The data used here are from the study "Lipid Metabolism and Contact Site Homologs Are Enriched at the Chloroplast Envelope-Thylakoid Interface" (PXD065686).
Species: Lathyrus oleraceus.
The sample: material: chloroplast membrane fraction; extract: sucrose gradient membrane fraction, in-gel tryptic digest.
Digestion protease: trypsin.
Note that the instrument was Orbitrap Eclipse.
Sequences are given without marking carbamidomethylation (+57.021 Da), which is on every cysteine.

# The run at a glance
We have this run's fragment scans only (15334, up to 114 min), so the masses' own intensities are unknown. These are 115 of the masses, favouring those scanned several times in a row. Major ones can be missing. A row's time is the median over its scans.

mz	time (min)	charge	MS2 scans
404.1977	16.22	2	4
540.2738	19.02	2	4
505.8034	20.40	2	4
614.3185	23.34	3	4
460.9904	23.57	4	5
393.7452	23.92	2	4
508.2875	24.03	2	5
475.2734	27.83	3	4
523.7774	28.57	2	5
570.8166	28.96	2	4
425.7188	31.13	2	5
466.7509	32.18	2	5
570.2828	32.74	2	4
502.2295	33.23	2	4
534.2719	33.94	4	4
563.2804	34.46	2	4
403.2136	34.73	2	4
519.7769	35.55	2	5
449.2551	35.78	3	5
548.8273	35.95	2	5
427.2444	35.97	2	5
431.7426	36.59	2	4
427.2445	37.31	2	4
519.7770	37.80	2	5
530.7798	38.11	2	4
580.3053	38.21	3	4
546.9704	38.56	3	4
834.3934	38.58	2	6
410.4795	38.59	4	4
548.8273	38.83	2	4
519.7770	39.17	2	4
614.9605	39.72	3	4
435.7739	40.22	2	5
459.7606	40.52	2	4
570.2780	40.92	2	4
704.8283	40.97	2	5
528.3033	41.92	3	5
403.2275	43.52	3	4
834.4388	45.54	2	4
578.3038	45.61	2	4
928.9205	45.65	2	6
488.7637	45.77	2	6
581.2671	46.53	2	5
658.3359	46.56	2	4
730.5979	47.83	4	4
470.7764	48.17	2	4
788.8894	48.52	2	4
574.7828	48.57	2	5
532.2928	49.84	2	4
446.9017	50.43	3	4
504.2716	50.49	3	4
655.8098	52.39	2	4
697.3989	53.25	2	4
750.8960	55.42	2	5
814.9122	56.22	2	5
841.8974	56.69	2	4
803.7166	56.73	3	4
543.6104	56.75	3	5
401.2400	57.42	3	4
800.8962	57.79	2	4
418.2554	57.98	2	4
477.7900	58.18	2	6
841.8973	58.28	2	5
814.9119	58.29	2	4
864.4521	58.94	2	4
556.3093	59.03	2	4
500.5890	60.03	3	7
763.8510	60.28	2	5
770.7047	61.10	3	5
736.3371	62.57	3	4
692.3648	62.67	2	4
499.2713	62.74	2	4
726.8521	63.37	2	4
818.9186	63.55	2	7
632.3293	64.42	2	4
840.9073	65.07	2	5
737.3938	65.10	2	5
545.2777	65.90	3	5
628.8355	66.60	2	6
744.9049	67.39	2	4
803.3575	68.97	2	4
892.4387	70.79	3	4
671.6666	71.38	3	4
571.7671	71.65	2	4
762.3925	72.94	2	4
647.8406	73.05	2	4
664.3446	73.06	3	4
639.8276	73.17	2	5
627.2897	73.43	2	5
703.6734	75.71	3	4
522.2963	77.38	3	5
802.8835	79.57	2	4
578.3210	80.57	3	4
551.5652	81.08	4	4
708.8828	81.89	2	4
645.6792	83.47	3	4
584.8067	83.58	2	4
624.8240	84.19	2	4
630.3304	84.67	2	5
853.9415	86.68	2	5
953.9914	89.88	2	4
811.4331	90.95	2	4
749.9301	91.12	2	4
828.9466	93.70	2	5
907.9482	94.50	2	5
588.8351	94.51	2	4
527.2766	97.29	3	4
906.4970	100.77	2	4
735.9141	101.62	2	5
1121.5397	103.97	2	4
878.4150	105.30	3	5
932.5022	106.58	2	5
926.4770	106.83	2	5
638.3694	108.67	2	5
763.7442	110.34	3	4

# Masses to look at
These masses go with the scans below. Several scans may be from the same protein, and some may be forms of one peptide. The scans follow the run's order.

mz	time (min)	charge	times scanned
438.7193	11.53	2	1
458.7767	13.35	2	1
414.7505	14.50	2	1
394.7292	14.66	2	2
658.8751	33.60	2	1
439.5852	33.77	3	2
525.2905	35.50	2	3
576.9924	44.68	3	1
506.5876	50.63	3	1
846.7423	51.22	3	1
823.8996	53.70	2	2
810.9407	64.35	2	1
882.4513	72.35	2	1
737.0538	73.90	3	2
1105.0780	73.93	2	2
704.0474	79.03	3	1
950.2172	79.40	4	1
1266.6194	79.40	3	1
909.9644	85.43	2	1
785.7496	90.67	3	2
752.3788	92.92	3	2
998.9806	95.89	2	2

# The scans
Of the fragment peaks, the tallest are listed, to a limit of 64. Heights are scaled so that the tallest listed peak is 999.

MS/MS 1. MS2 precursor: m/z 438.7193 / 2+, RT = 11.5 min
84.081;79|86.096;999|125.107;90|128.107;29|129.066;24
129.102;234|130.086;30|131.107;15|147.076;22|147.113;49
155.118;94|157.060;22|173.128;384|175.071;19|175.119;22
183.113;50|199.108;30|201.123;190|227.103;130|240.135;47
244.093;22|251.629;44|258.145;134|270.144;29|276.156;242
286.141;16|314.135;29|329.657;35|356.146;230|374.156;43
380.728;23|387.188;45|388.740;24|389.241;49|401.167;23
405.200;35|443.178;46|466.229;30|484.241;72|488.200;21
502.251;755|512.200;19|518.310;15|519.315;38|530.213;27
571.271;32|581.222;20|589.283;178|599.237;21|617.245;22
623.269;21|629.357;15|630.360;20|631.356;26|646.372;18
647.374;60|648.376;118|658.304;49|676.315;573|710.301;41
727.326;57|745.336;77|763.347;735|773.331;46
Interpreted peaks: 84.081 immonium K-17, 86.096 immonium L/I, 129.102 y1-18, 130.086 y1-17, 147.076 int SS-28, 147.113 y1, 157.060 int SS-18, 173.128 a2, 175.071 int SS, 183.113 b2-18, 199.108 int PE-28, 201.123 b2, 227.103 int PE, 251.629 y4^2+, 258.145 y2-18, 270.144 b3-18, 276.156 y2, 286.141 y5-18^2+, 314.135 int SPE, 329.657 y6-18^2+, 356.146 int PEE, 387.188 y3-18, 401.167 int SSPE, 405.200 y3, 443.178 int SPEE, 484.241 y4-18, 502.251 y4, 571.271 y5-18, 589.283 y5, 658.304 y6-18, 676.315 y6, 745.336 y7-18, 763.347 y7
Sequences that fit:
* LSSSPEEK (confidence 99%)
From: Maintenance of Photosystem II under High light 2 C-terminal domain-containing protein (KIW84_041312, A0A9D4X9L1)

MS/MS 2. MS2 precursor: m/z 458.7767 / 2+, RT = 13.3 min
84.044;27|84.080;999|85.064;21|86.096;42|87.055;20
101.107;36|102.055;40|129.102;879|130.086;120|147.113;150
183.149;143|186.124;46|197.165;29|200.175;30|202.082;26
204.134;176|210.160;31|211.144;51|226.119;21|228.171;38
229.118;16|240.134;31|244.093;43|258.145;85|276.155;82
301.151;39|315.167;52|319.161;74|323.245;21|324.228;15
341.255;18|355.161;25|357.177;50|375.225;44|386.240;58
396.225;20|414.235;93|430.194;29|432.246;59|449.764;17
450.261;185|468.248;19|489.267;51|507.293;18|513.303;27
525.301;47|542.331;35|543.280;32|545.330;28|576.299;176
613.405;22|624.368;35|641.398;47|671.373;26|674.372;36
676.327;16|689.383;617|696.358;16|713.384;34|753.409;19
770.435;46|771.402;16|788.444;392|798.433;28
Interpreted peaks: 84.044 immonium E-18, 84.080 immonium K-17, 86.096 immonium L/I, 87.055 immonium N, 101.107 a1, 102.055 immonium E, 129.102 y1-18, 130.086 y1-17, 147.113 y1, 200.175 a2, 202.082 int SN, 210.160 b2-18, 211.144 b2-17, 228.171 b2, 229.118 int VE, 258.145 y2-18, 276.155 y2, 301.151 int SNV, 315.167 int LSN, 323.245 b3-18, 324.228 b3-17, 341.255 b3, 375.225 y3, 414.235 int VLSN, 430.194 int SNVE, 450.261 p-17^2+, 489.267 y4, 525.301 b5-17, 542.331 b5, 576.299 y5, 613.405 a6, 624.368 b6-17, 641.398 b6, 671.373 y6-18, 689.383 y6, 753.409 b7-17, 770.435 b7, 788.444 y7
Sequences that fit:
* KVLSNVEK (confidence 99%)
From: Uncharacterized protein (KIW84_072900, A0A9D4ZXX7)

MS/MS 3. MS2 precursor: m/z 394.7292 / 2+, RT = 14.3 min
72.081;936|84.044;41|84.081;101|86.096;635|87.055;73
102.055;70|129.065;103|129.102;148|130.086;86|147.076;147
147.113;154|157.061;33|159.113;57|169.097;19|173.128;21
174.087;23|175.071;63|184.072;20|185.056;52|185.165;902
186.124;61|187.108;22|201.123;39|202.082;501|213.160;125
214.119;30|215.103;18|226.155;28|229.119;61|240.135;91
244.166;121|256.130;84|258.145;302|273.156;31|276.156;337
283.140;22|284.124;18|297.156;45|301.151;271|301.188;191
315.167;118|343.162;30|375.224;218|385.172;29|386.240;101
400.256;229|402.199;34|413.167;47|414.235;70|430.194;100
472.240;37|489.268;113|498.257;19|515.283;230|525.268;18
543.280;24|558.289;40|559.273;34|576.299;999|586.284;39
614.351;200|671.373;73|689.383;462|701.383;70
Against scan 2, this peptide measures about 128.10 Da lighter. Shared peaks include that scan's y1, y2, y3, y4, y5 and y6. Moved by the same mass: that scan's b3 to 213.160 (b2 here), b5 to 414.235 (b4 here).
Interpreted peaks: 72.081 immonium V, 84.044 immonium E-18, 84.081 immonium K-17, 86.096 immonium L/I, 87.055 immonium N, 102.055 immonium E, 129.102 y1-18, 130.086 y1-17, 147.113 y1, 173.128 int LS-28, 174.087 int SN-28, 184.072 int SN-18, 185.165 a2, 186.124 int NV-28, 201.123 int LS, 202.082 int SN, 213.160 b2, 214.119 int NV, 229.119 int VE, 258.145 y2-18, 276.156 y2, 283.140 int SNV-18, 297.156 int LSN-18, 301.151 int SNV, 315.167 int LSN, 343.162 int NVE, 375.224 y3, 386.240 a4, 414.235 b4, 430.194 int SNVE, 472.240 y4-17, 489.268 y4, 558.289 y5-18, 559.273 y5-17, 576.299 y5, 671.373 y6-18, 689.383 y6
Sequences that fit:
* VLSNVEK (confidence 99%)
From: Uncharacterized protein (KIW84_072900, A0A9D4ZXX7)
Further peaks fit a co-eluting peptide: SSVDVGPK, charge 2, m/z 394.71; its peaks: 175.071 b2, 244.166 y2, 301.188 y3, 400.256 y4, 515.283 y5, 614.351 y6, 701.383 y7

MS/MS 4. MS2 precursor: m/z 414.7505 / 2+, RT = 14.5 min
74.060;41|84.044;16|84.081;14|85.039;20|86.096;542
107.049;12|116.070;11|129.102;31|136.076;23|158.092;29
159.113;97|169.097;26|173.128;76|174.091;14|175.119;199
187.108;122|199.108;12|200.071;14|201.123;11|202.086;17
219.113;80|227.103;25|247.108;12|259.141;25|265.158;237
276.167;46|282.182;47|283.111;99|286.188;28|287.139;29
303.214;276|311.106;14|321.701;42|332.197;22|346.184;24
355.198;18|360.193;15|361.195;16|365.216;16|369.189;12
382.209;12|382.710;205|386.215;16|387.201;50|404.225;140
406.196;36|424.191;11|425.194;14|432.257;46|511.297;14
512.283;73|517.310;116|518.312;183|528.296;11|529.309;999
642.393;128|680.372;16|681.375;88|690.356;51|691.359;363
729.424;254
Interpreted peaks: 84.044 immonium E-18, 84.081 immonium K-17, 86.096 immonium L/I, 158.092 y1-17, 159.113 a2, 169.097 b2-18, 173.128 int SI-28, 175.119 y1, 187.108 b2, 199.108 int PE-28, 201.123 int SI, 227.103 int PE, 265.158 y4^2+, 282.182 b3-18, 286.188 y2-17, 303.214 y2, 321.701 y5^2+, 355.198 int PEK, 365.216 y6^2+, 432.257 y3, 511.297 y4-18, 512.283 y4-17, 529.309 y4, 642.393 y5, 729.424 y6
Sequences that fit:
* VSIPEKR (confidence 99%)
From: Tocopherol cyclase (KIW84_050747, A0A9D5ACW0)

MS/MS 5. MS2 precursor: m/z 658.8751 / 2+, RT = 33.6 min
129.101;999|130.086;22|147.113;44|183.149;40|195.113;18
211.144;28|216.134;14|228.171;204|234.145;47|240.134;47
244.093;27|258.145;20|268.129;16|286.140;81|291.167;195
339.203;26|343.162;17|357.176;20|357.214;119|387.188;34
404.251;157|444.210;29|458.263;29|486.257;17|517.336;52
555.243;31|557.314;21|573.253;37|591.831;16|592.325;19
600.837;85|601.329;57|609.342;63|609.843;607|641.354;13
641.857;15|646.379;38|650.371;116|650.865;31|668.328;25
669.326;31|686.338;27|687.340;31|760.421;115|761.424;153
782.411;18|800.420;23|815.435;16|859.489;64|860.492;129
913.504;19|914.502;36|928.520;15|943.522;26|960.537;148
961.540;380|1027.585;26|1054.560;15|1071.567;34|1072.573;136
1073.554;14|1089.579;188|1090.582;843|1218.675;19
Interpreted peaks: 129.101 y1-18, 130.086 y1-17, 147.113 y1, 211.144 b2-17, 216.134 y2-18, 228.171 b2, 234.145 y2, 240.134 int IGS-18, 258.145 int IGS, 291.167 y3, 339.203 b3-18, 343.162 int VNE, 357.176 int NEI, 357.214 b3, 404.251 y4, 444.210 int ETVN, 458.263 b4, 517.336 y5, 609.342 y11^2+, 646.379 y6, 760.421 y7, 782.411 b7-18, 800.420 b7, 859.489 y8, 913.504 b8, 960.537 y9, 1071.567 y10-18, 1089.579 y10
Sequences that fit:
* VKETVNEIIGSK (confidence 99%)
From: Cyanobacterial aminoacyl-tRNA synthetase CAAD domain-containing protein (KIW84_045588, A0A9D4XJG1)

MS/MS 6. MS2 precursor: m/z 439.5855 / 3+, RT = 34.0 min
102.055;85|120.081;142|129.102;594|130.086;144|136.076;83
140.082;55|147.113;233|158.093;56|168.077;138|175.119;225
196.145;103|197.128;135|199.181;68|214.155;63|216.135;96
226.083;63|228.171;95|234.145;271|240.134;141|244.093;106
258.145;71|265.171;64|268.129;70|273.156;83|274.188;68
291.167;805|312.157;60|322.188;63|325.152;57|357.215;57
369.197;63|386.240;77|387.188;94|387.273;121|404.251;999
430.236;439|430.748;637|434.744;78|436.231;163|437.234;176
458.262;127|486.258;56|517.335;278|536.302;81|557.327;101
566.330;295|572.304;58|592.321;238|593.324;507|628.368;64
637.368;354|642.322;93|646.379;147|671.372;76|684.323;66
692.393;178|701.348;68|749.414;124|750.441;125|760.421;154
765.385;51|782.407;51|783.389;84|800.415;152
The same neutral mass as scan 5, at another charge and at about the same time. Recurring here: that scan's b7, y1, y2, y3, y4, y5, y6 and y7.
Interpreted peaks: 102.055 immonium E, 129.102 y1-18, 130.086 y1-17, 147.113 y1, 216.135 y2-18, 228.171 b2, 234.145 y2, 240.134 int IGS-18, 258.145 int IGS, 273.156 y3-18, 291.167 y3, 357.215 b3, 386.240 y4-18, 404.251 y4, 458.262 b4, 517.335 y5, 557.327 b5, 628.368 y6-18, 646.379 y6, 671.372 b6, 760.421 y7, 782.407 b7-18, 783.389 b7-17, 800.415 b7
Sequences that fit:
* VKETVNEIIGSK (confidence 99%)
From: Cyanobacterial aminoacyl-tRNA synthetase CAAD domain-containing protein (KIW84_045588, A0A9D4XJG1)

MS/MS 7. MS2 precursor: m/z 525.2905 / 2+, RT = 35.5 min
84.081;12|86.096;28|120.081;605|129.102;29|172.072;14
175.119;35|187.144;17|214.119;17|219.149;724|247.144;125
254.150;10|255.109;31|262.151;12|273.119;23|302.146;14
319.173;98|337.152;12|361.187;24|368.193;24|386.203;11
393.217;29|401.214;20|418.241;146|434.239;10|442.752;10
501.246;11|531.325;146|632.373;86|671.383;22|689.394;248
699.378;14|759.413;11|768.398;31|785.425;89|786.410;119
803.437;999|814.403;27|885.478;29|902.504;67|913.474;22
Interpreted peaks: 86.096 immonium L/I, 120.081 immonium F, 172.072 int NG, 175.119 y1, 214.119 int VN, 219.149 a2, 247.144 b2, 255.109 int NGT-18, 262.151 y2, 273.119 int NGT, 302.146 y3-17, 319.173 y3, 361.187 b3, 386.203 int NGTI, 393.217 y8-18^2+, 401.214 y4-17, 418.241 y4, 442.752 y9-18^2+, 501.246 b5-18, 531.325 y5, 632.373 y6, 671.383 y7-18, 689.394 y7, 785.425 y8-18, 786.410 y8-17, 803.437 y8, 885.478 y9-17, 902.504 y9
Sequences that fit:
* FVNGTIVGSR (confidence 99%)
From: Protein TOC75, chloroplastic (TOC75, Q43715)

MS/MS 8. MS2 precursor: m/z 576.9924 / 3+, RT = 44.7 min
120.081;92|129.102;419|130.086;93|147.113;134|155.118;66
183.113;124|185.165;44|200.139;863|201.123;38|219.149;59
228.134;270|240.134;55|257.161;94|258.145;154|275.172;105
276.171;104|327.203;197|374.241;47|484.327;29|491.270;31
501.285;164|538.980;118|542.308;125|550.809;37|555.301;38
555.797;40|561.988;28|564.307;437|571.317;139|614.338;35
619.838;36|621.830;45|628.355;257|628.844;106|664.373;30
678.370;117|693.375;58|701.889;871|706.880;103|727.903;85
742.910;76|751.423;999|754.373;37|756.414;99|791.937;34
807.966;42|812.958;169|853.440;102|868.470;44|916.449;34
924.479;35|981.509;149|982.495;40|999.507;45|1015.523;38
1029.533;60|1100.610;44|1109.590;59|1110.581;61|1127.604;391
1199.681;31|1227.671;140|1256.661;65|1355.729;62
Interpreted peaks: 120.081 immonium F, 129.102 y1-18, 130.086 y1-17, 147.113 y1, 200.139 a2, 228.134 b2, 257.161 y2-18, 258.145 y2-17, 275.172 y2, 276.171 int FK, 327.203 b3, 374.241 y3, 501.285 y12^3+, 538.980 y13^3+, 555.301 y9-18^2+, 555.797 y9-17^2+, 564.307 y9^2+, 571.317 p-17^3+, 619.838 y10-17^2+, 621.830 b10^2+, 628.355 y10^2+, 678.370 b11^2+, 693.375 y11-17^2+, 701.889 y11^2+, 727.903 b12^2+, 742.910 y12-17^2+, 751.423 y12^2+, 754.373 int PEREEL, 791.937 b13^2+, 807.966 y13^2+, 1109.590 y9-18, 1110.581 y9-17, 1127.604 y9, 1355.729 b11
Sequences that fit:
* NLVFKPEREELVQK (confidence 99%)
From: Cyanobacterial aminoacyl-tRNA synthetase CAAD domain-containing protein (KIW84_045588, A0A9D4XJG1)

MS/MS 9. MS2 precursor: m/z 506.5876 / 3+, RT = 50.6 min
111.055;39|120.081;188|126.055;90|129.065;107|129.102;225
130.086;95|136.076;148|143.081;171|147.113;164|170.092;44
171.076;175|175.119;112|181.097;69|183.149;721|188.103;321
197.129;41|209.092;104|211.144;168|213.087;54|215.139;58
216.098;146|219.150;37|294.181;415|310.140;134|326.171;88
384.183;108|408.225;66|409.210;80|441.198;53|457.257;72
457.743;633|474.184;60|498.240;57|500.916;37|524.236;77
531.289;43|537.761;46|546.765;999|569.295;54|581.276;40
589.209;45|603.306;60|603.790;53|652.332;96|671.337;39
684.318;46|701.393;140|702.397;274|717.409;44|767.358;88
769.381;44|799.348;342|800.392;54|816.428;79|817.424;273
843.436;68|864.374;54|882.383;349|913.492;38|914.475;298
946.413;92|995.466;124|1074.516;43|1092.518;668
Interpreted peaks: 120.081 immonium F, 129.102 y1-18, 130.086 y1-17, 147.113 y1, 183.149 int PI-28, 188.103 a2, 211.144 int PI, 216.098 b2, 294.181 y2, 326.171 int PID, 384.183 y6^2+, 408.225 b4-18, 409.210 y3, 441.198 int PIDD, 474.184 int DDKD, 498.240 y8^2+, 500.916 p-17^3+, 524.236 y4, 537.761 y9-18^2+, 546.765 y9^2+, 569.295 int PIDDK, 603.306 y10^2+, 603.790 b11-18^2+, 652.332 y5, 684.318 int PIDDKD, 767.358 y6, 864.374 y7-18, 882.383 y7, 995.466 y8, 1074.516 y9-18, 1092.518 y9
Sequences that fit:
* NTPIPIDDKDDFK (confidence 99%)
From: Sodium/pyruvate cotransporter bass2 (KIW84_041444, A0A9D5ALA9)

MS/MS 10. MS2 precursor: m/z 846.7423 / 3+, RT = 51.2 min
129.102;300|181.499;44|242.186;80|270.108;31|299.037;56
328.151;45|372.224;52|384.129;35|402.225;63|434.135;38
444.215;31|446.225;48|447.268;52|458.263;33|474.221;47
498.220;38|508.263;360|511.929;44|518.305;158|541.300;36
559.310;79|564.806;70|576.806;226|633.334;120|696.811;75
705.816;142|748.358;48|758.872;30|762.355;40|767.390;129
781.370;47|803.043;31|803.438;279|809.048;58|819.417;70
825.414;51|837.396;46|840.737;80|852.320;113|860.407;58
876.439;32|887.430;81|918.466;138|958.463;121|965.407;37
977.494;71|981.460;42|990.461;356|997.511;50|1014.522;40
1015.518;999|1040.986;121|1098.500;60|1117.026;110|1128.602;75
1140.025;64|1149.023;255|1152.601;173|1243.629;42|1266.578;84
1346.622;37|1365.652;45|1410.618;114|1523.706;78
Interpreted peaks: 129.102 y1-18, 242.186 b2, 270.108 int PN(deam)G, 402.225 y8^2+, 446.225 int KTDT, 447.268 y4, 458.263 b4, 498.220 int PN(deam)GLD, 508.263 y10^2+, 518.305 y5, 541.300 b5-18, 559.310 b5, 564.806 y11^2+, 633.334 y6, 696.811 b14-18^2+, 705.816 b14^2+, 762.355 b15^2+, 781.370 y16^2+, 803.438 y8, 809.048 y24^3+, 825.414 p-64^3+, 840.737 p-18^3+, 860.407 y18^2+, 918.466 y9, 958.463 y20-64^2+, 977.494 b9, 981.460 y20-18^2+, 990.461 y20^2+, 997.511 y10-18, 1015.518 y10, 1040.986 y21^2+, 1098.500 y22^2+, 1117.026 y23-64^2+, 1128.602 y11, 1140.025 y23-18^2+, 1149.023 y23^2+, 1243.629 y12, 1346.622 b14-64, 1410.618 b14, 1523.706 b15
Sequences that fit:
* IKTDTPYGTGGGM(ox)DLPN(deam)GLDASGRK (confidence 99%)
From: Photosystem II 10 kDa polypeptide, chloroplastic (KIW84_010153, A0A9D5BDU1)

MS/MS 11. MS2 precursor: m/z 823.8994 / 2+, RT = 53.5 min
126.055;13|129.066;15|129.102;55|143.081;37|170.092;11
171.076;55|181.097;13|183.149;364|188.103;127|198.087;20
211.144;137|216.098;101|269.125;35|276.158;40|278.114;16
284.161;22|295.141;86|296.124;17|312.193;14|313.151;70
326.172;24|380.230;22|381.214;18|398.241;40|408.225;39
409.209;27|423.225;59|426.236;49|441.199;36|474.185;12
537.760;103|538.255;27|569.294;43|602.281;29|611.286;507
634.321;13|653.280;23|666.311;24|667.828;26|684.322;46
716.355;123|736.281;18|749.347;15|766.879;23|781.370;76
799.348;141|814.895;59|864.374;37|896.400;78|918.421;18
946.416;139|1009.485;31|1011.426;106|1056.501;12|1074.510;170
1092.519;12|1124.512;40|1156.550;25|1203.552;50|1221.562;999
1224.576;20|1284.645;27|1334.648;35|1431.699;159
Compared with scan 9, this peptide measures about 129.04 Da heavier. The peaks in common include that scan's b2. Moved by the same mass: scan 9's y1 to 276.158 (y2 here), y2 to 423.225 (y3 here), y3 to 538.255 (y4 here), y4 to 653.280 (y5 here), y5 to 781.370 (y6 here).
Interpreted peaks: 183.149 int PI-28, 188.103 a2, 198.087 b2-18, 211.144 int PI, 216.098 b2, 276.158 y2, 295.141 b3-18, 296.124 b3-17, 312.193 int TPI, 313.151 b3, 326.172 int PID, 398.241 a4, 408.225 b4-18, 409.209 b4-17, 423.225 y3, 426.236 b4, 441.199 int PIDD, 474.185 int DDKD, 538.255 y4, 569.294 int PIDDK, 602.281 y10-18^2+, 611.286 y10^2+, 653.280 y5, 667.828 y11^2+, 684.322 int PIDDKD, 716.355 y12^2+, 766.879 y13^2+, 781.370 y6, 814.895 p-18^2+, 896.400 y7, 1011.426 y8, 1092.519 b10-17, 1124.512 y9, 1203.552 y10-18, 1221.562 y10, 1224.576 b11, 1334.648 y11, 1431.699 y12
Sequences that fit:
* NTPIPIDDKDDFKE (confidence 99%)
From: Sodium/pyruvate cotransporter bass2 (KIW84_041444, A0A9D5ALA9)

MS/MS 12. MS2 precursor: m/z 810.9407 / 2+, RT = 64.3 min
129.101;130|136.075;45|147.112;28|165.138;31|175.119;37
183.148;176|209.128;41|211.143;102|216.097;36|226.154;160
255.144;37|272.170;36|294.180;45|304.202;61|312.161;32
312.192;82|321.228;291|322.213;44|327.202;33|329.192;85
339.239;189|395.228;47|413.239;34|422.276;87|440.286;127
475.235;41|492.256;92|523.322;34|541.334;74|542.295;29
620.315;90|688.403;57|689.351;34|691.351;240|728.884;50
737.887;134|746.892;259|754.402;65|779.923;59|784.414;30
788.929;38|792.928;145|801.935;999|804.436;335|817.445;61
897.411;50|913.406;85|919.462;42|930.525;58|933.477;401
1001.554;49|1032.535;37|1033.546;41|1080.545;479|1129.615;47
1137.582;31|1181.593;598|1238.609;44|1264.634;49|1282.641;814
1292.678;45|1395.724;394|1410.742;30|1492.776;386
Interpreted peaks: 136.075 immonium Y, 175.119 y1, 183.148 int PL-28, 209.128 b2-17, 211.143 int PL, 226.154 b2, 255.144 y2-17, 272.170 y2, 294.180 int PLT-18, 312.192 int PLT, 321.228 b3-18, 322.213 b3-17, 329.192 y3, 339.239 b3, 413.239 int PLTT, 422.276 b4-18, 440.286 b4, 492.256 y4, 523.322 b5-18, 541.334 b5, 620.315 y5, 688.403 b6, 689.351 int PLTTFE, 691.351 y6, 737.887 y13-18^2+, 746.892 y13^2+, 801.935 p-18^2+, 804.436 y7, 817.445 b7, 930.525 b8, 933.477 y8, 1080.545 y9, 1129.615 b10, 1181.593 y10, 1264.634 y11-18, 1282.641 y11, 1292.678 b11, 1395.724 y12, 1492.776 y13
Sequences that fit:
* KPLTTFELAQYGPR (confidence 99%)
From: Tocopherol cyclase (KIW84_050747, A0A9D5ACW0)

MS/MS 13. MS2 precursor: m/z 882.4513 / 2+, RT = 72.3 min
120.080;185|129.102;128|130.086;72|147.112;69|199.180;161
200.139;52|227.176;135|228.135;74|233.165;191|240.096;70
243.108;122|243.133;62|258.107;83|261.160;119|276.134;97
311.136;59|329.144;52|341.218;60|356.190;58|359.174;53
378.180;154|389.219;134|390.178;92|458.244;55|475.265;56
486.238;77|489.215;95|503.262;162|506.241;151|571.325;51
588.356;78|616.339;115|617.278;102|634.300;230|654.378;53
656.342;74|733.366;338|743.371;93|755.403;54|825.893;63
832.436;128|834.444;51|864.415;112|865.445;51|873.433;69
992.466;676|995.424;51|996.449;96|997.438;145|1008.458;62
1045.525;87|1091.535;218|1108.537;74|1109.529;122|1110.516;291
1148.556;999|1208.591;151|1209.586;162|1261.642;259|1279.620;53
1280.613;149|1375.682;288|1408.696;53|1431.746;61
Interpreted peaks: 120.080 immonium F, 129.102 y1-18, 130.086 y1-17, 147.112 y1, 200.139 y2-18, 228.135 int NL, 233.165 a2, 243.108 int QN, 261.160 b2, 276.134 int FQ, 356.190 int QNL, 359.174 int VCV, 378.180 y3, 389.219 b3, 390.178 int FQN, 458.244 int VCVV, 475.265 a4, 486.238 b4-17, 489.215 y4-17, 503.262 b4, 506.241 y4, 617.278 y5-17, 634.300 y5, 656.342 b6-17, 733.366 y6, 755.403 b7-17, 832.436 y7, 992.466 y8, 1091.535 y9, 1148.556 y10, 1261.642 y11, 1375.682 y12
Sequences that fit:
* IFQNLGVCVVQQCAK (confidence 99%)
From: Fe-S cluster assembly factor HCF101, chloroplastic (KIW84_011032, A0A9D5BE76)

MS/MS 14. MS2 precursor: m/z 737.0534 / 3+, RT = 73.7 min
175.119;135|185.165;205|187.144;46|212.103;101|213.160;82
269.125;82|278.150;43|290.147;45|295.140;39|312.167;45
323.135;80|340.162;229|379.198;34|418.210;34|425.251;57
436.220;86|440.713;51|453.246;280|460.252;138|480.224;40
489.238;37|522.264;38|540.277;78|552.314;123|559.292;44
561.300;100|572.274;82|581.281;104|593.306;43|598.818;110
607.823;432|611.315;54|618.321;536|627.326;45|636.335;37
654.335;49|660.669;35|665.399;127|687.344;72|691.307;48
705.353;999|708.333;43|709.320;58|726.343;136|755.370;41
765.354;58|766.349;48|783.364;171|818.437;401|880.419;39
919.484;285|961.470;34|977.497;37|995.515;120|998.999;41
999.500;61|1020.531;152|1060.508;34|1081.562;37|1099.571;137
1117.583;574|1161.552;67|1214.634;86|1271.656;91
Interpreted peaks: 175.119 y1, 185.165 a2, 212.103 int PN, 213.160 b2, 269.125 int PNG, 290.147 y2, 340.162 int PNGA, 453.246 int PNGAI, 460.252 y4, 540.277 int PNGAIS, 552.314 b6, 559.292 y11^2+, 561.300 y5, 598.818 y12-18^2+, 607.823 y12^2+, 618.321 y6, 627.326 y13-18^2+, 636.335 y13^2+, 665.399 b7, 687.344 y7-18, 705.353 y7, 818.437 y8, 919.484 y9, 977.497 b11-18, 995.515 b11, 998.999 y21^2+, 999.500 y21^2+ 13C, 1020.531 y10, 1099.571 y11-18, 1117.583 y11, 1214.634 y12, 1271.656 y13
Sequences that fit:
* VLPNGAISADGPPTTLSGTGIDR (confidence 99%)
From: Protein TOC75, chloroplastic (TOC75, Q43715)

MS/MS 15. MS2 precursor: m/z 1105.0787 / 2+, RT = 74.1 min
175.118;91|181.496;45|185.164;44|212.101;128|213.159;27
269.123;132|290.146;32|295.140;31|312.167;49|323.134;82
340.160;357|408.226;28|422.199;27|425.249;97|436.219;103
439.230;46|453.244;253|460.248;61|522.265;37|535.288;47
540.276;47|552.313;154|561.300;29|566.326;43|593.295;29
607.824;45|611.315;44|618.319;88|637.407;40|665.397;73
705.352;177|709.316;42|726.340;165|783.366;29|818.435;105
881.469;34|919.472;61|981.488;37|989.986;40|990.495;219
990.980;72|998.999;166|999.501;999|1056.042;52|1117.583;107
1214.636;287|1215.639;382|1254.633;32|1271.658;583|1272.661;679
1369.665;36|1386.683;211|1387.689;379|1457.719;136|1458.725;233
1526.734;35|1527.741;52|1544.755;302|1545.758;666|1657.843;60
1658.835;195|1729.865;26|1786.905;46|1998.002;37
Same neutral mass as scan 14, at another charge and at about the same time. The peaks in common include that scan's y6, y7, y8, y11, y12, y12^2+, y13 and y21^2+.
Interpreted peaks: 175.118 y1, 185.164 a2, 212.101 int PN, 213.159 b2, 269.123 int PNG, 290.146 y2, 340.160 int PNGA, 453.244 int PNGAI, 460.248 y4, 535.288 b6-17, 540.276 int PNGAIS, 552.313 b6, 561.300 y5, 607.824 y12^2+, 618.319 y6, 665.397 b7, 705.352 y7, 818.435 y8, 989.986 y21-18^2+, 998.999 y21^2+, 1117.583 y11, 1214.636 y12, 1215.639 y12 13C, 1254.633 y13-17, 1271.658 y13, 1272.661 b14-18, 1369.665 y14-17, 1386.683 y14, 1457.719 y15, 1458.725 y15 13C, 1526.734 y16-18, 1527.741 y16-18 13C, 1544.755 y16, 1657.843 y17
Sequences that fit:
* VLPNGAISADGPPTTLSGTGIDR (confidence 99%)
From: Protein TOC75, chloroplastic (TOC75, Q43715)

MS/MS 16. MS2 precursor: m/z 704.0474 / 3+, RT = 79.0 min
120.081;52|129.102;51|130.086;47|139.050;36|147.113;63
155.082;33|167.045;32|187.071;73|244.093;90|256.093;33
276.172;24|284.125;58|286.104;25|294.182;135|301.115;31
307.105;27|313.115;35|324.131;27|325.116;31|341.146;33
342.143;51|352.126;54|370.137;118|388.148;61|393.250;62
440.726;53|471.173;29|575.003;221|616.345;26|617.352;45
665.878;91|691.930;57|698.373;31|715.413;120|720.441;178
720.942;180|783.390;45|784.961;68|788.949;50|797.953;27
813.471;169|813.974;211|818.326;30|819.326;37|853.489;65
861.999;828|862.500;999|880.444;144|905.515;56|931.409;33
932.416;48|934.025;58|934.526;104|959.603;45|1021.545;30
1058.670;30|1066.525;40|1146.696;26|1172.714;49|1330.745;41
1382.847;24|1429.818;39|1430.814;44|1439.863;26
Interpreted peaks: 120.081 immonium F, 129.102 y1-18, 130.086 y1-17, 147.113 y1, 155.082 int PG, 187.071 int GE, 244.093 b3, 276.172 y2-18, 284.125 int PGE, 294.182 y2, 301.115 b4, 341.146 int PGEG, 370.137 b5-18, 388.148 b5, 393.250 y3, 691.930 y12^2+, 698.373 p-17^3+, 720.441 y13^2+, 720.942 y13^2+ 13C, 784.961 y14^2+, 813.471 y15^2+, 813.974 y15^2+ 13C, 853.489 y16-17^2+, 861.999 y16^2+, 862.500 y16^2+ 13C, 905.515 y17^2+, 934.025 y18^2+, 934.526 y18^2+ 13C, 959.603 y8, 1058.670 y9, 1172.714 y10, 1382.847 y12, 1439.863 y13
Sequences that fit:
* GGEGSPGEGPLNVTRPLVVFK (confidence 99%)
From: Uncharacterized protein (KIW84_060004, A0A9D4VYE8)
Further peaks fit a co-eluting peptide: ISM(ox)PEEDLLNAPGETYSVK, charge 3, m/z 703.67; its peaks: 783.390 y7, 818.326 b7, 880.444 y8, 931.409 b8

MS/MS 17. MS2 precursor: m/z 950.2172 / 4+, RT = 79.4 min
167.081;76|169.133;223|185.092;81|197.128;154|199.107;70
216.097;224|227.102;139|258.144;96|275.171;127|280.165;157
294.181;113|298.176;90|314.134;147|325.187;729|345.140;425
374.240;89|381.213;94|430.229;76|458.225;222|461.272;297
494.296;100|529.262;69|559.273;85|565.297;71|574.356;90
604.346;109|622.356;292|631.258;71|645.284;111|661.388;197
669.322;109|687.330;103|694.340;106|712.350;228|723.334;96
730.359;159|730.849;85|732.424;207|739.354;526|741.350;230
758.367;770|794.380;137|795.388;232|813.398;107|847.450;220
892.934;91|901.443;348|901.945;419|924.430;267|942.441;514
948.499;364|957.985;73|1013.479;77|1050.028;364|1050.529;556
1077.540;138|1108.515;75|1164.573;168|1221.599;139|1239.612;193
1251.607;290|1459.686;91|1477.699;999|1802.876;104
Interpreted peaks: 167.081 int PS-18, 169.133 int PV-28, 185.092 int PS, 197.128 int PV, 199.107 int EP-28, 216.097 b2, 227.102 int EP, 258.144 y2-17, 275.171 y2, 280.165 int PSL-18, 294.181 int PPV, 298.176 int PSL, 314.134 int EPS, 325.187 int PVQ, 345.140 b3, 374.240 y3, 381.213 int PPVS, 430.229 a4, 458.225 b4, 461.272 y4, 494.296 int PSLPV, 559.273 b5, 574.356 y5, 622.356 int PSLPVQ, 631.258 int PESSET, 661.388 y6, 669.322 b6-18, 687.330 b6, 732.424 y7, 739.354 y14^2+, 758.367 b7, 794.380 y15-18^2+, 847.450 y8, 892.934 y17-17^2+, 901.443 y17^2+, 901.945 y17^2+ 13C, 948.499 y9, 957.985 y18^2+, 1050.028 y20^2+, 1050.529 y20^2+ 13C, 1077.540 y10, 1164.573 y11, 1221.599 b12-18, 1239.612 b12, 1251.607 y12, 1459.686 y14-18, 1477.699 y14
Sequences that fit:
* SQEITQAPPVSTTETEPSLPVQPESSETDASLSVQK (confidence 99%)
From: Uncharacterized protein (KIW84_056192, A0A9D4WYN2)

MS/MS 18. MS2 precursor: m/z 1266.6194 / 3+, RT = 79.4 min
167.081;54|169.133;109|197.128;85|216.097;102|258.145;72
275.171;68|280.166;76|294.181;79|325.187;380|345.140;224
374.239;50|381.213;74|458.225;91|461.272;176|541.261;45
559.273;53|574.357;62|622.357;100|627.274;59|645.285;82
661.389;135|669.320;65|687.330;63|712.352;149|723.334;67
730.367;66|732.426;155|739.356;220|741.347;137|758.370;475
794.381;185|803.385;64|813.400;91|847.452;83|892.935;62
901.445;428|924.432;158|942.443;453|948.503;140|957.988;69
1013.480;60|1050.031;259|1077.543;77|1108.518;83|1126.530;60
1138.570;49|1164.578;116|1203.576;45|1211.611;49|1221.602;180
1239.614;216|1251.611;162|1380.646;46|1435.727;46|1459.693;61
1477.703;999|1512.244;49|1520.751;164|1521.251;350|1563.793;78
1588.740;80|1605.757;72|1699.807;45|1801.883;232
Same neutral mass as scan 17, at another charge and at about the same time. Recurring here: scan 17's y10, y11, y12, y14, y14^2+, y17^2+, y18^2+ and y20^2+.
Interpreted peaks: 169.133 int PV-28, 197.128 int PV, 216.097 b2, 258.145 y2-17, 275.171 y2, 294.181 int PPV, 325.187 int PVQ, 345.140 b3, 374.239 y3, 381.213 int PPVS, 458.225 b4, 461.272 y4, 541.261 b5-18, 559.273 b5, 574.357 y5, 622.357 int PSLPVQ, 661.389 y6, 669.320 b6-18, 687.330 b6, 732.426 y7, 739.356 y14^2+, 741.347 b7-17, 758.370 b7, 794.381 y15-18^2+, 803.385 y15^2+, 847.452 y8, 892.935 y17-17^2+, 901.445 y17^2+, 948.503 y9, 957.988 y18^2+, 1050.031 y20^2+, 1077.543 y10, 1138.570 b11, 1164.578 y11, 1221.602 b12-18, 1239.614 b12, 1251.611 y12, 1380.646 y13, 1459.693 y14-18, 1477.703 y14, 1512.244 y29-17^2+, 1520.751 y29^2+, 1521.251 y29^2+ 13C, 1588.740 y15-17, 1605.757 y15, 1699.807 b16, 1801.883 y17
Sequences that fit:
* SQEITQAPPVSTTETEPSLPVQPESSETDASLSVQK (confidence 99%)
From: Uncharacterized protein (KIW84_056192, A0A9D4WYN2)

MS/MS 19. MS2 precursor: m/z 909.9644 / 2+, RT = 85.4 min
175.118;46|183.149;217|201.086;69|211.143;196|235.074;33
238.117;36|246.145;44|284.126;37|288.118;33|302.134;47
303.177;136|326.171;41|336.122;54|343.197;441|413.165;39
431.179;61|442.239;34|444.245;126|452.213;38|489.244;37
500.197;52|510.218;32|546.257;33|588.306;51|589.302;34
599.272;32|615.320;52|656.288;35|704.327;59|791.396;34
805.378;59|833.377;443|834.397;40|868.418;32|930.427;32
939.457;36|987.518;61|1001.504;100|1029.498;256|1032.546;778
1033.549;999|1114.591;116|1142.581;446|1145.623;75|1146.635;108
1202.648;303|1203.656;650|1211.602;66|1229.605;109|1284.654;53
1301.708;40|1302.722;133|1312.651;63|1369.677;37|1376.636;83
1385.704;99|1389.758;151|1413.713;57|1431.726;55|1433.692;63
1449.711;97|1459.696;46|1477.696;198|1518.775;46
Interpreted peaks: 175.118 y1, 284.126 b3-18, 288.118 int AES, 302.134 b3, 303.177 y3, 413.165 b4-18, 431.179 b4, 489.244 y5, 500.197 b5-18, 588.306 y6, 599.272 b6-18, 656.288 b7-18, 1032.546 y10, 1033.549 y10 13C, 1145.623 y11, 1202.648 y12, 1301.708 y13
Sequences that fit:
* ETAESVGLPTFVVADAGR (confidence 98%)
From: peptidyl-tRNA hydrolase (KIW84_050712, A0A9D5ACT9)

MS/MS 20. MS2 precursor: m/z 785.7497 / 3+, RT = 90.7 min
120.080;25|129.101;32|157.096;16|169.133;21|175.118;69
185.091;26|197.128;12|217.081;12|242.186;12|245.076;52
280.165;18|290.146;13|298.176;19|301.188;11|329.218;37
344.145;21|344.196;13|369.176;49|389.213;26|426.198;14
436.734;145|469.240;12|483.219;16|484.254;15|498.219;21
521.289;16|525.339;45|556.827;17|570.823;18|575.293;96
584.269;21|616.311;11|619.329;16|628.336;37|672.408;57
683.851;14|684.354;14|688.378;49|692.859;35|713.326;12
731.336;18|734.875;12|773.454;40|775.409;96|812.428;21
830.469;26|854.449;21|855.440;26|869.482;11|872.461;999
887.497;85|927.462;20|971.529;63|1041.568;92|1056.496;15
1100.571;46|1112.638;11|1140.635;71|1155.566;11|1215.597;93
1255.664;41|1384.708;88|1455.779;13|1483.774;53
Interpreted peaks: 120.080 immonium F, 129.101 int GV-28, 157.096 int GV, 169.133 int PV-28, 175.118 y1, 185.091 int SP, 197.128 int PV, 217.081 int DE-28, 242.186 b2, 245.076 int DE, 280.165 int LSP-18, 290.146 y2, 298.176 int LSP, 329.218 b3, 344.145 int VDE, 344.196 int PVF, 369.176 int PGVD, 389.213 y3, 436.734 y7^2+, 484.254 int PSIW, 498.219 int PGVDE, 521.289 b11^2+, 525.339 b5, 570.823 b12^2+, 575.293 y4, 619.329 b13-18^2+, 628.336 b13^2+, 672.408 b6, 683.851 b14-18^2+, 684.354 b14-18^2+ 13C, 688.378 y5, 692.859 b14^2+, 734.875 y13^2+, 773.454 b7, 775.409 y6, 830.469 b8, 854.449 y7-18, 855.440 y7-17, 869.482 b9-18, 872.461 y7, 887.497 b9, 971.529 y8, 1041.568 b11, 1100.571 y9, 1112.638 a12, 1140.635 b12, 1215.597 y10, 1255.664 b13, 1384.708 b14, 1455.779 a15, 1483.774 b15
Sequences that fit:
* KLSPVFTGGPGVDEVPSIWVDR (confidence 99%)
From: Protein TOC75, chloroplastic (TOC75, Q43715)

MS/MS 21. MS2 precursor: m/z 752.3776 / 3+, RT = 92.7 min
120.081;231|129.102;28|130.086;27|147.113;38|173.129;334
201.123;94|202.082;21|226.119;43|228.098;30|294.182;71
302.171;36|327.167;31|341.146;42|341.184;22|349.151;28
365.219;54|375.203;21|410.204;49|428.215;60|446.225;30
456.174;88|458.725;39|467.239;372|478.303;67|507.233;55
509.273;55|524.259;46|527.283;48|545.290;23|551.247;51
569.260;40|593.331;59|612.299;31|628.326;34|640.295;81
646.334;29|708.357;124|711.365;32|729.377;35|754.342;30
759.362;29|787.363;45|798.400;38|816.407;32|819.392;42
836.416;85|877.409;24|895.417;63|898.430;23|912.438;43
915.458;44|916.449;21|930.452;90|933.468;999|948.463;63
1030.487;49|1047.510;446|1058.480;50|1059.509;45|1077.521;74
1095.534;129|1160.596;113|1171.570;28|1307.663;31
Interpreted peaks: 120.081 immonium F, 129.102 y1-18, 130.086 y1-17, 147.113 y1, 173.129 a2, 201.123 b2, 202.082 int SN, 226.119 int PQ, 294.182 y2, 302.171 b3, 341.146 int PQD, 341.184 b4-18, 349.151 int SNF, 365.219 y3, 375.203 int NFL, 428.215 b5-18, 446.225 b5, 456.174 int PQDD, 458.725 y8-17^2+, 467.239 y8^2+, 478.303 y4, 524.259 y9^2+, 527.283 b6-18, 545.290 b6, 569.260 int PQDDL, 593.331 y5, 628.326 b7-18, 640.295 int PQDDLA, 708.357 y6, 729.377 b8-18, 816.407 b9-18, 819.392 y7-17, 836.416 y7, 915.458 y8-18, 916.449 y8-17, 930.452 b10-18, 933.468 y8, 948.463 b10, 1030.487 y9-17, 1047.510 y9, 1077.521 b11-18, 1095.534 b11, 1160.596 y10, 1307.663 y11
Sequences that fit:
* SLTGSVTTSNFLNPQDDLAFK (confidence 99%)
From: Protein TOC75, chloroplastic (TOC75, Q43715)

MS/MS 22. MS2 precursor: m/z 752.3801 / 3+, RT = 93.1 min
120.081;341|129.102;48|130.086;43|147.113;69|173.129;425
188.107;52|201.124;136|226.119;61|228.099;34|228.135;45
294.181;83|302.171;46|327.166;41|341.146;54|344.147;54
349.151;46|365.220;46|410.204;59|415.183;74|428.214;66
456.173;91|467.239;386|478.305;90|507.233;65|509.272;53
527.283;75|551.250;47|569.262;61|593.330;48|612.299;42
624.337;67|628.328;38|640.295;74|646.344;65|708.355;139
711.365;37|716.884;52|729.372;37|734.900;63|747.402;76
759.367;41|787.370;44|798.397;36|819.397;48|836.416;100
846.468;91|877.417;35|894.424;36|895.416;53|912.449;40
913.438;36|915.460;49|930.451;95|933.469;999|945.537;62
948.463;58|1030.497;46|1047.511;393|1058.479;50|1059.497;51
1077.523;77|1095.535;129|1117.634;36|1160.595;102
Same precursor as scan 21 and at about the same time. Recurring here: scan 21's y4, y5, y6, y7, y8, y8^2+, y9 and y10.
Interpreted peaks: 120.081 immonium F, 129.102 y1-18, 130.086 y1-17, 147.113 y1, 173.129 a2, 201.124 b2, 226.119 int PQ, 228.135 int LN, 294.181 y2, 302.171 b3, 341.146 int PQD, 344.147 int DDL, 349.151 int SNF, 365.220 y3, 415.183 int DDLA, 428.214 b5-18, 456.173 int PQDD, 467.239 y8^2+, 478.305 y4, 527.283 b6-18, 593.330 y5, 628.328 b7-18, 640.295 int PQDDLA, 646.344 b7, 708.355 y6, 729.372 b8-18, 819.397 y7-17, 836.416 y7, 915.460 y8-18, 930.451 b10-18, 933.469 y8, 948.463 b10, 1047.511 y9, 1077.523 b11-18, 1095.535 b11, 1160.595 y10
Sequences that fit:
* SLTGSVTTSNFLNPQDDLAFK (confidence 99%)
From: Protein TOC75, chloroplastic (TOC75, Q43715)

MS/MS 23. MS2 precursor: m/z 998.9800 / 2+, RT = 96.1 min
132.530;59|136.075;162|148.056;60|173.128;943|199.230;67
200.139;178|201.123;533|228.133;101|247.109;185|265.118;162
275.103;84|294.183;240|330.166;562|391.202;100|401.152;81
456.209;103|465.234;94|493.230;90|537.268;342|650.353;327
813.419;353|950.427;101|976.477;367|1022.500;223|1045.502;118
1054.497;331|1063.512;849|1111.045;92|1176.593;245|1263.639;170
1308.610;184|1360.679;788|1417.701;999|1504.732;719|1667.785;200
Interpreted peaks: 136.075 immonium Y, 173.128 a2, 200.139 int IN-28, 201.123 b2, 228.133 int IN, 294.183 y2, 330.166 b3, 465.234 a4, 493.230 b4, 537.268 y4, 650.353 y5, 813.419 y6, 976.477 y7, 1045.502 y8-18, 1063.512 y8, 1176.593 y9, 1360.679 y11, 1417.701 y12, 1504.732 y13, 1667.785 y14
Sequences that fit:
* TVEYSGPSLSYYINEFK (confidence 99%)
From: Uncharacterized protein (KIW84_056192, A0A9D4WYN2)

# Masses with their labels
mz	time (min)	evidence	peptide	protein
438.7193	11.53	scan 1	LSSSPEEK	Maintenance of Photosystem II under High light 2 C-terminal domain-containing protein (A0A9D4X9L1)
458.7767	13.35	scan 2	KVLSNVEK	Uncharacterized protein (A0A9D4ZXX7)
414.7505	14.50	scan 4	VSIPEKR	Tocopherol cyclase (A0A9D5ACW0)
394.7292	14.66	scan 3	VLSNVEK	Uncharacterized protein (A0A9D4ZXX7)
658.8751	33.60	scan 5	VKETVNEIIGSK	Cyanobacterial aminoacyl-tRNA synthetase CAAD domain-containing protein (A0A9D4XJG1)
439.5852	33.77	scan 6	VKETVNEIIGSK	Cyanobacterial aminoacyl-tRNA synthetase CAAD domain-containing protein (A0A9D4XJG1)
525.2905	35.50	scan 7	FVNGTIVGSR	TOC75
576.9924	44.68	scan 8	NLVFKPEREELVQK	Cyanobacterial aminoacyl-tRNA synthetase CAAD domain-containing protein (A0A9D4XJG1)
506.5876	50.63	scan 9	NTPIPIDDKDDFK	Sodium/pyruvate cotransporter bass2 (A0A9D5ALA9)
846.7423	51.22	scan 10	IKTDTPYGTGGGM(ox)DLPN(deam)GLDASGRK	Photosystem II 10 kDa polypeptide, chloroplastic (A0A9D5BDU1)
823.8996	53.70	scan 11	NTPIPIDDKDDFKE	Sodium/pyruvate cotransporter bass2 (A0A9D5ALA9)
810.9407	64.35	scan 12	KPLTTFELAQYGPR	Tocopherol cyclase (A0A9D5ACW0)
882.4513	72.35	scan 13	IFQNLGVCVVQQCAK	Fe-S cluster assembly factor HCF101, chloroplastic (A0A9D5BE76)
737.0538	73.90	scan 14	VLPNGAISADGPPTTLSGTGIDR	TOC75
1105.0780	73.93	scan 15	VLPNGAISADGPPTTLSGTGIDR	TOC75
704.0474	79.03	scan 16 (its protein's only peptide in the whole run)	GGEGSPGEGPLNVTRPLVVFK	Uncharacterized protein (A0A9D4VYE8) (rests on one peptide)
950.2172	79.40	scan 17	SQEITQAPPVSTTETEPSLPVQPESSETDASLSVQK	Uncharacterized protein (A0A9D4WYN2)
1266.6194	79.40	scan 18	SQEITQAPPVSTTETEPSLPVQPESSETDASLSVQK	Uncharacterized protein (A0A9D4WYN2)
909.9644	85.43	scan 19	ETAESVGLPTFVVADAGR	peptidyl-tRNA hydrolase (A0A9D5ACT9)
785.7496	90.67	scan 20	KLSPVFTGGPGVDEVPSIWVDR	TOC75
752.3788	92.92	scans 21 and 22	SLTGSVTTSNFLNPQDDLAFK	TOC75
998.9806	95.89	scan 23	TVEYSGPSLSYYINEFK	Uncharacterized protein (A0A9D4WYN2)

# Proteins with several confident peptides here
- Scans 2 and 3: 2 peptides of Uncharacterized protein (KIW84_072900, A0A9D4ZXX7). These scans cover residues 86-93 of its 196 residues.
- Scans 4 and 12: 2 peptides of Tocopherol cyclase (KIW84_050747, A0A9D5ACW0). These scans cover residues 103-109 and 125-138 of its 491 residues.
- Scans 5, 6 and 8: 2 peptides of Cyanobacterial aminoacyl-tRNA synthetase CAAD domain-containing protein (KIW84_045588, A0A9D4XJG1). These scans cover residues 142-167 of its 167 residues.
- Scans 7, 14, 15, 20, 21 and 22: 4 peptides of Protein TOC75, chloroplastic (TOC75, Q43715). These scans cover residues 484-504, 532-553, 595-617 and 632-641 of its 809 residues.
- Scans 9 and 11: 2 peptides of Sodium/pyruvate cotransporter bass2 (KIW84_041444, A0A9D5ALA9). These scans cover residues 403-416 of its 416 residues.
- Scans 17, 18 and 23: 2 peptides of Uncharacterized protein (KIW84_056192, A0A9D4WYN2). These scans cover residues 160-212 of its 326 residues.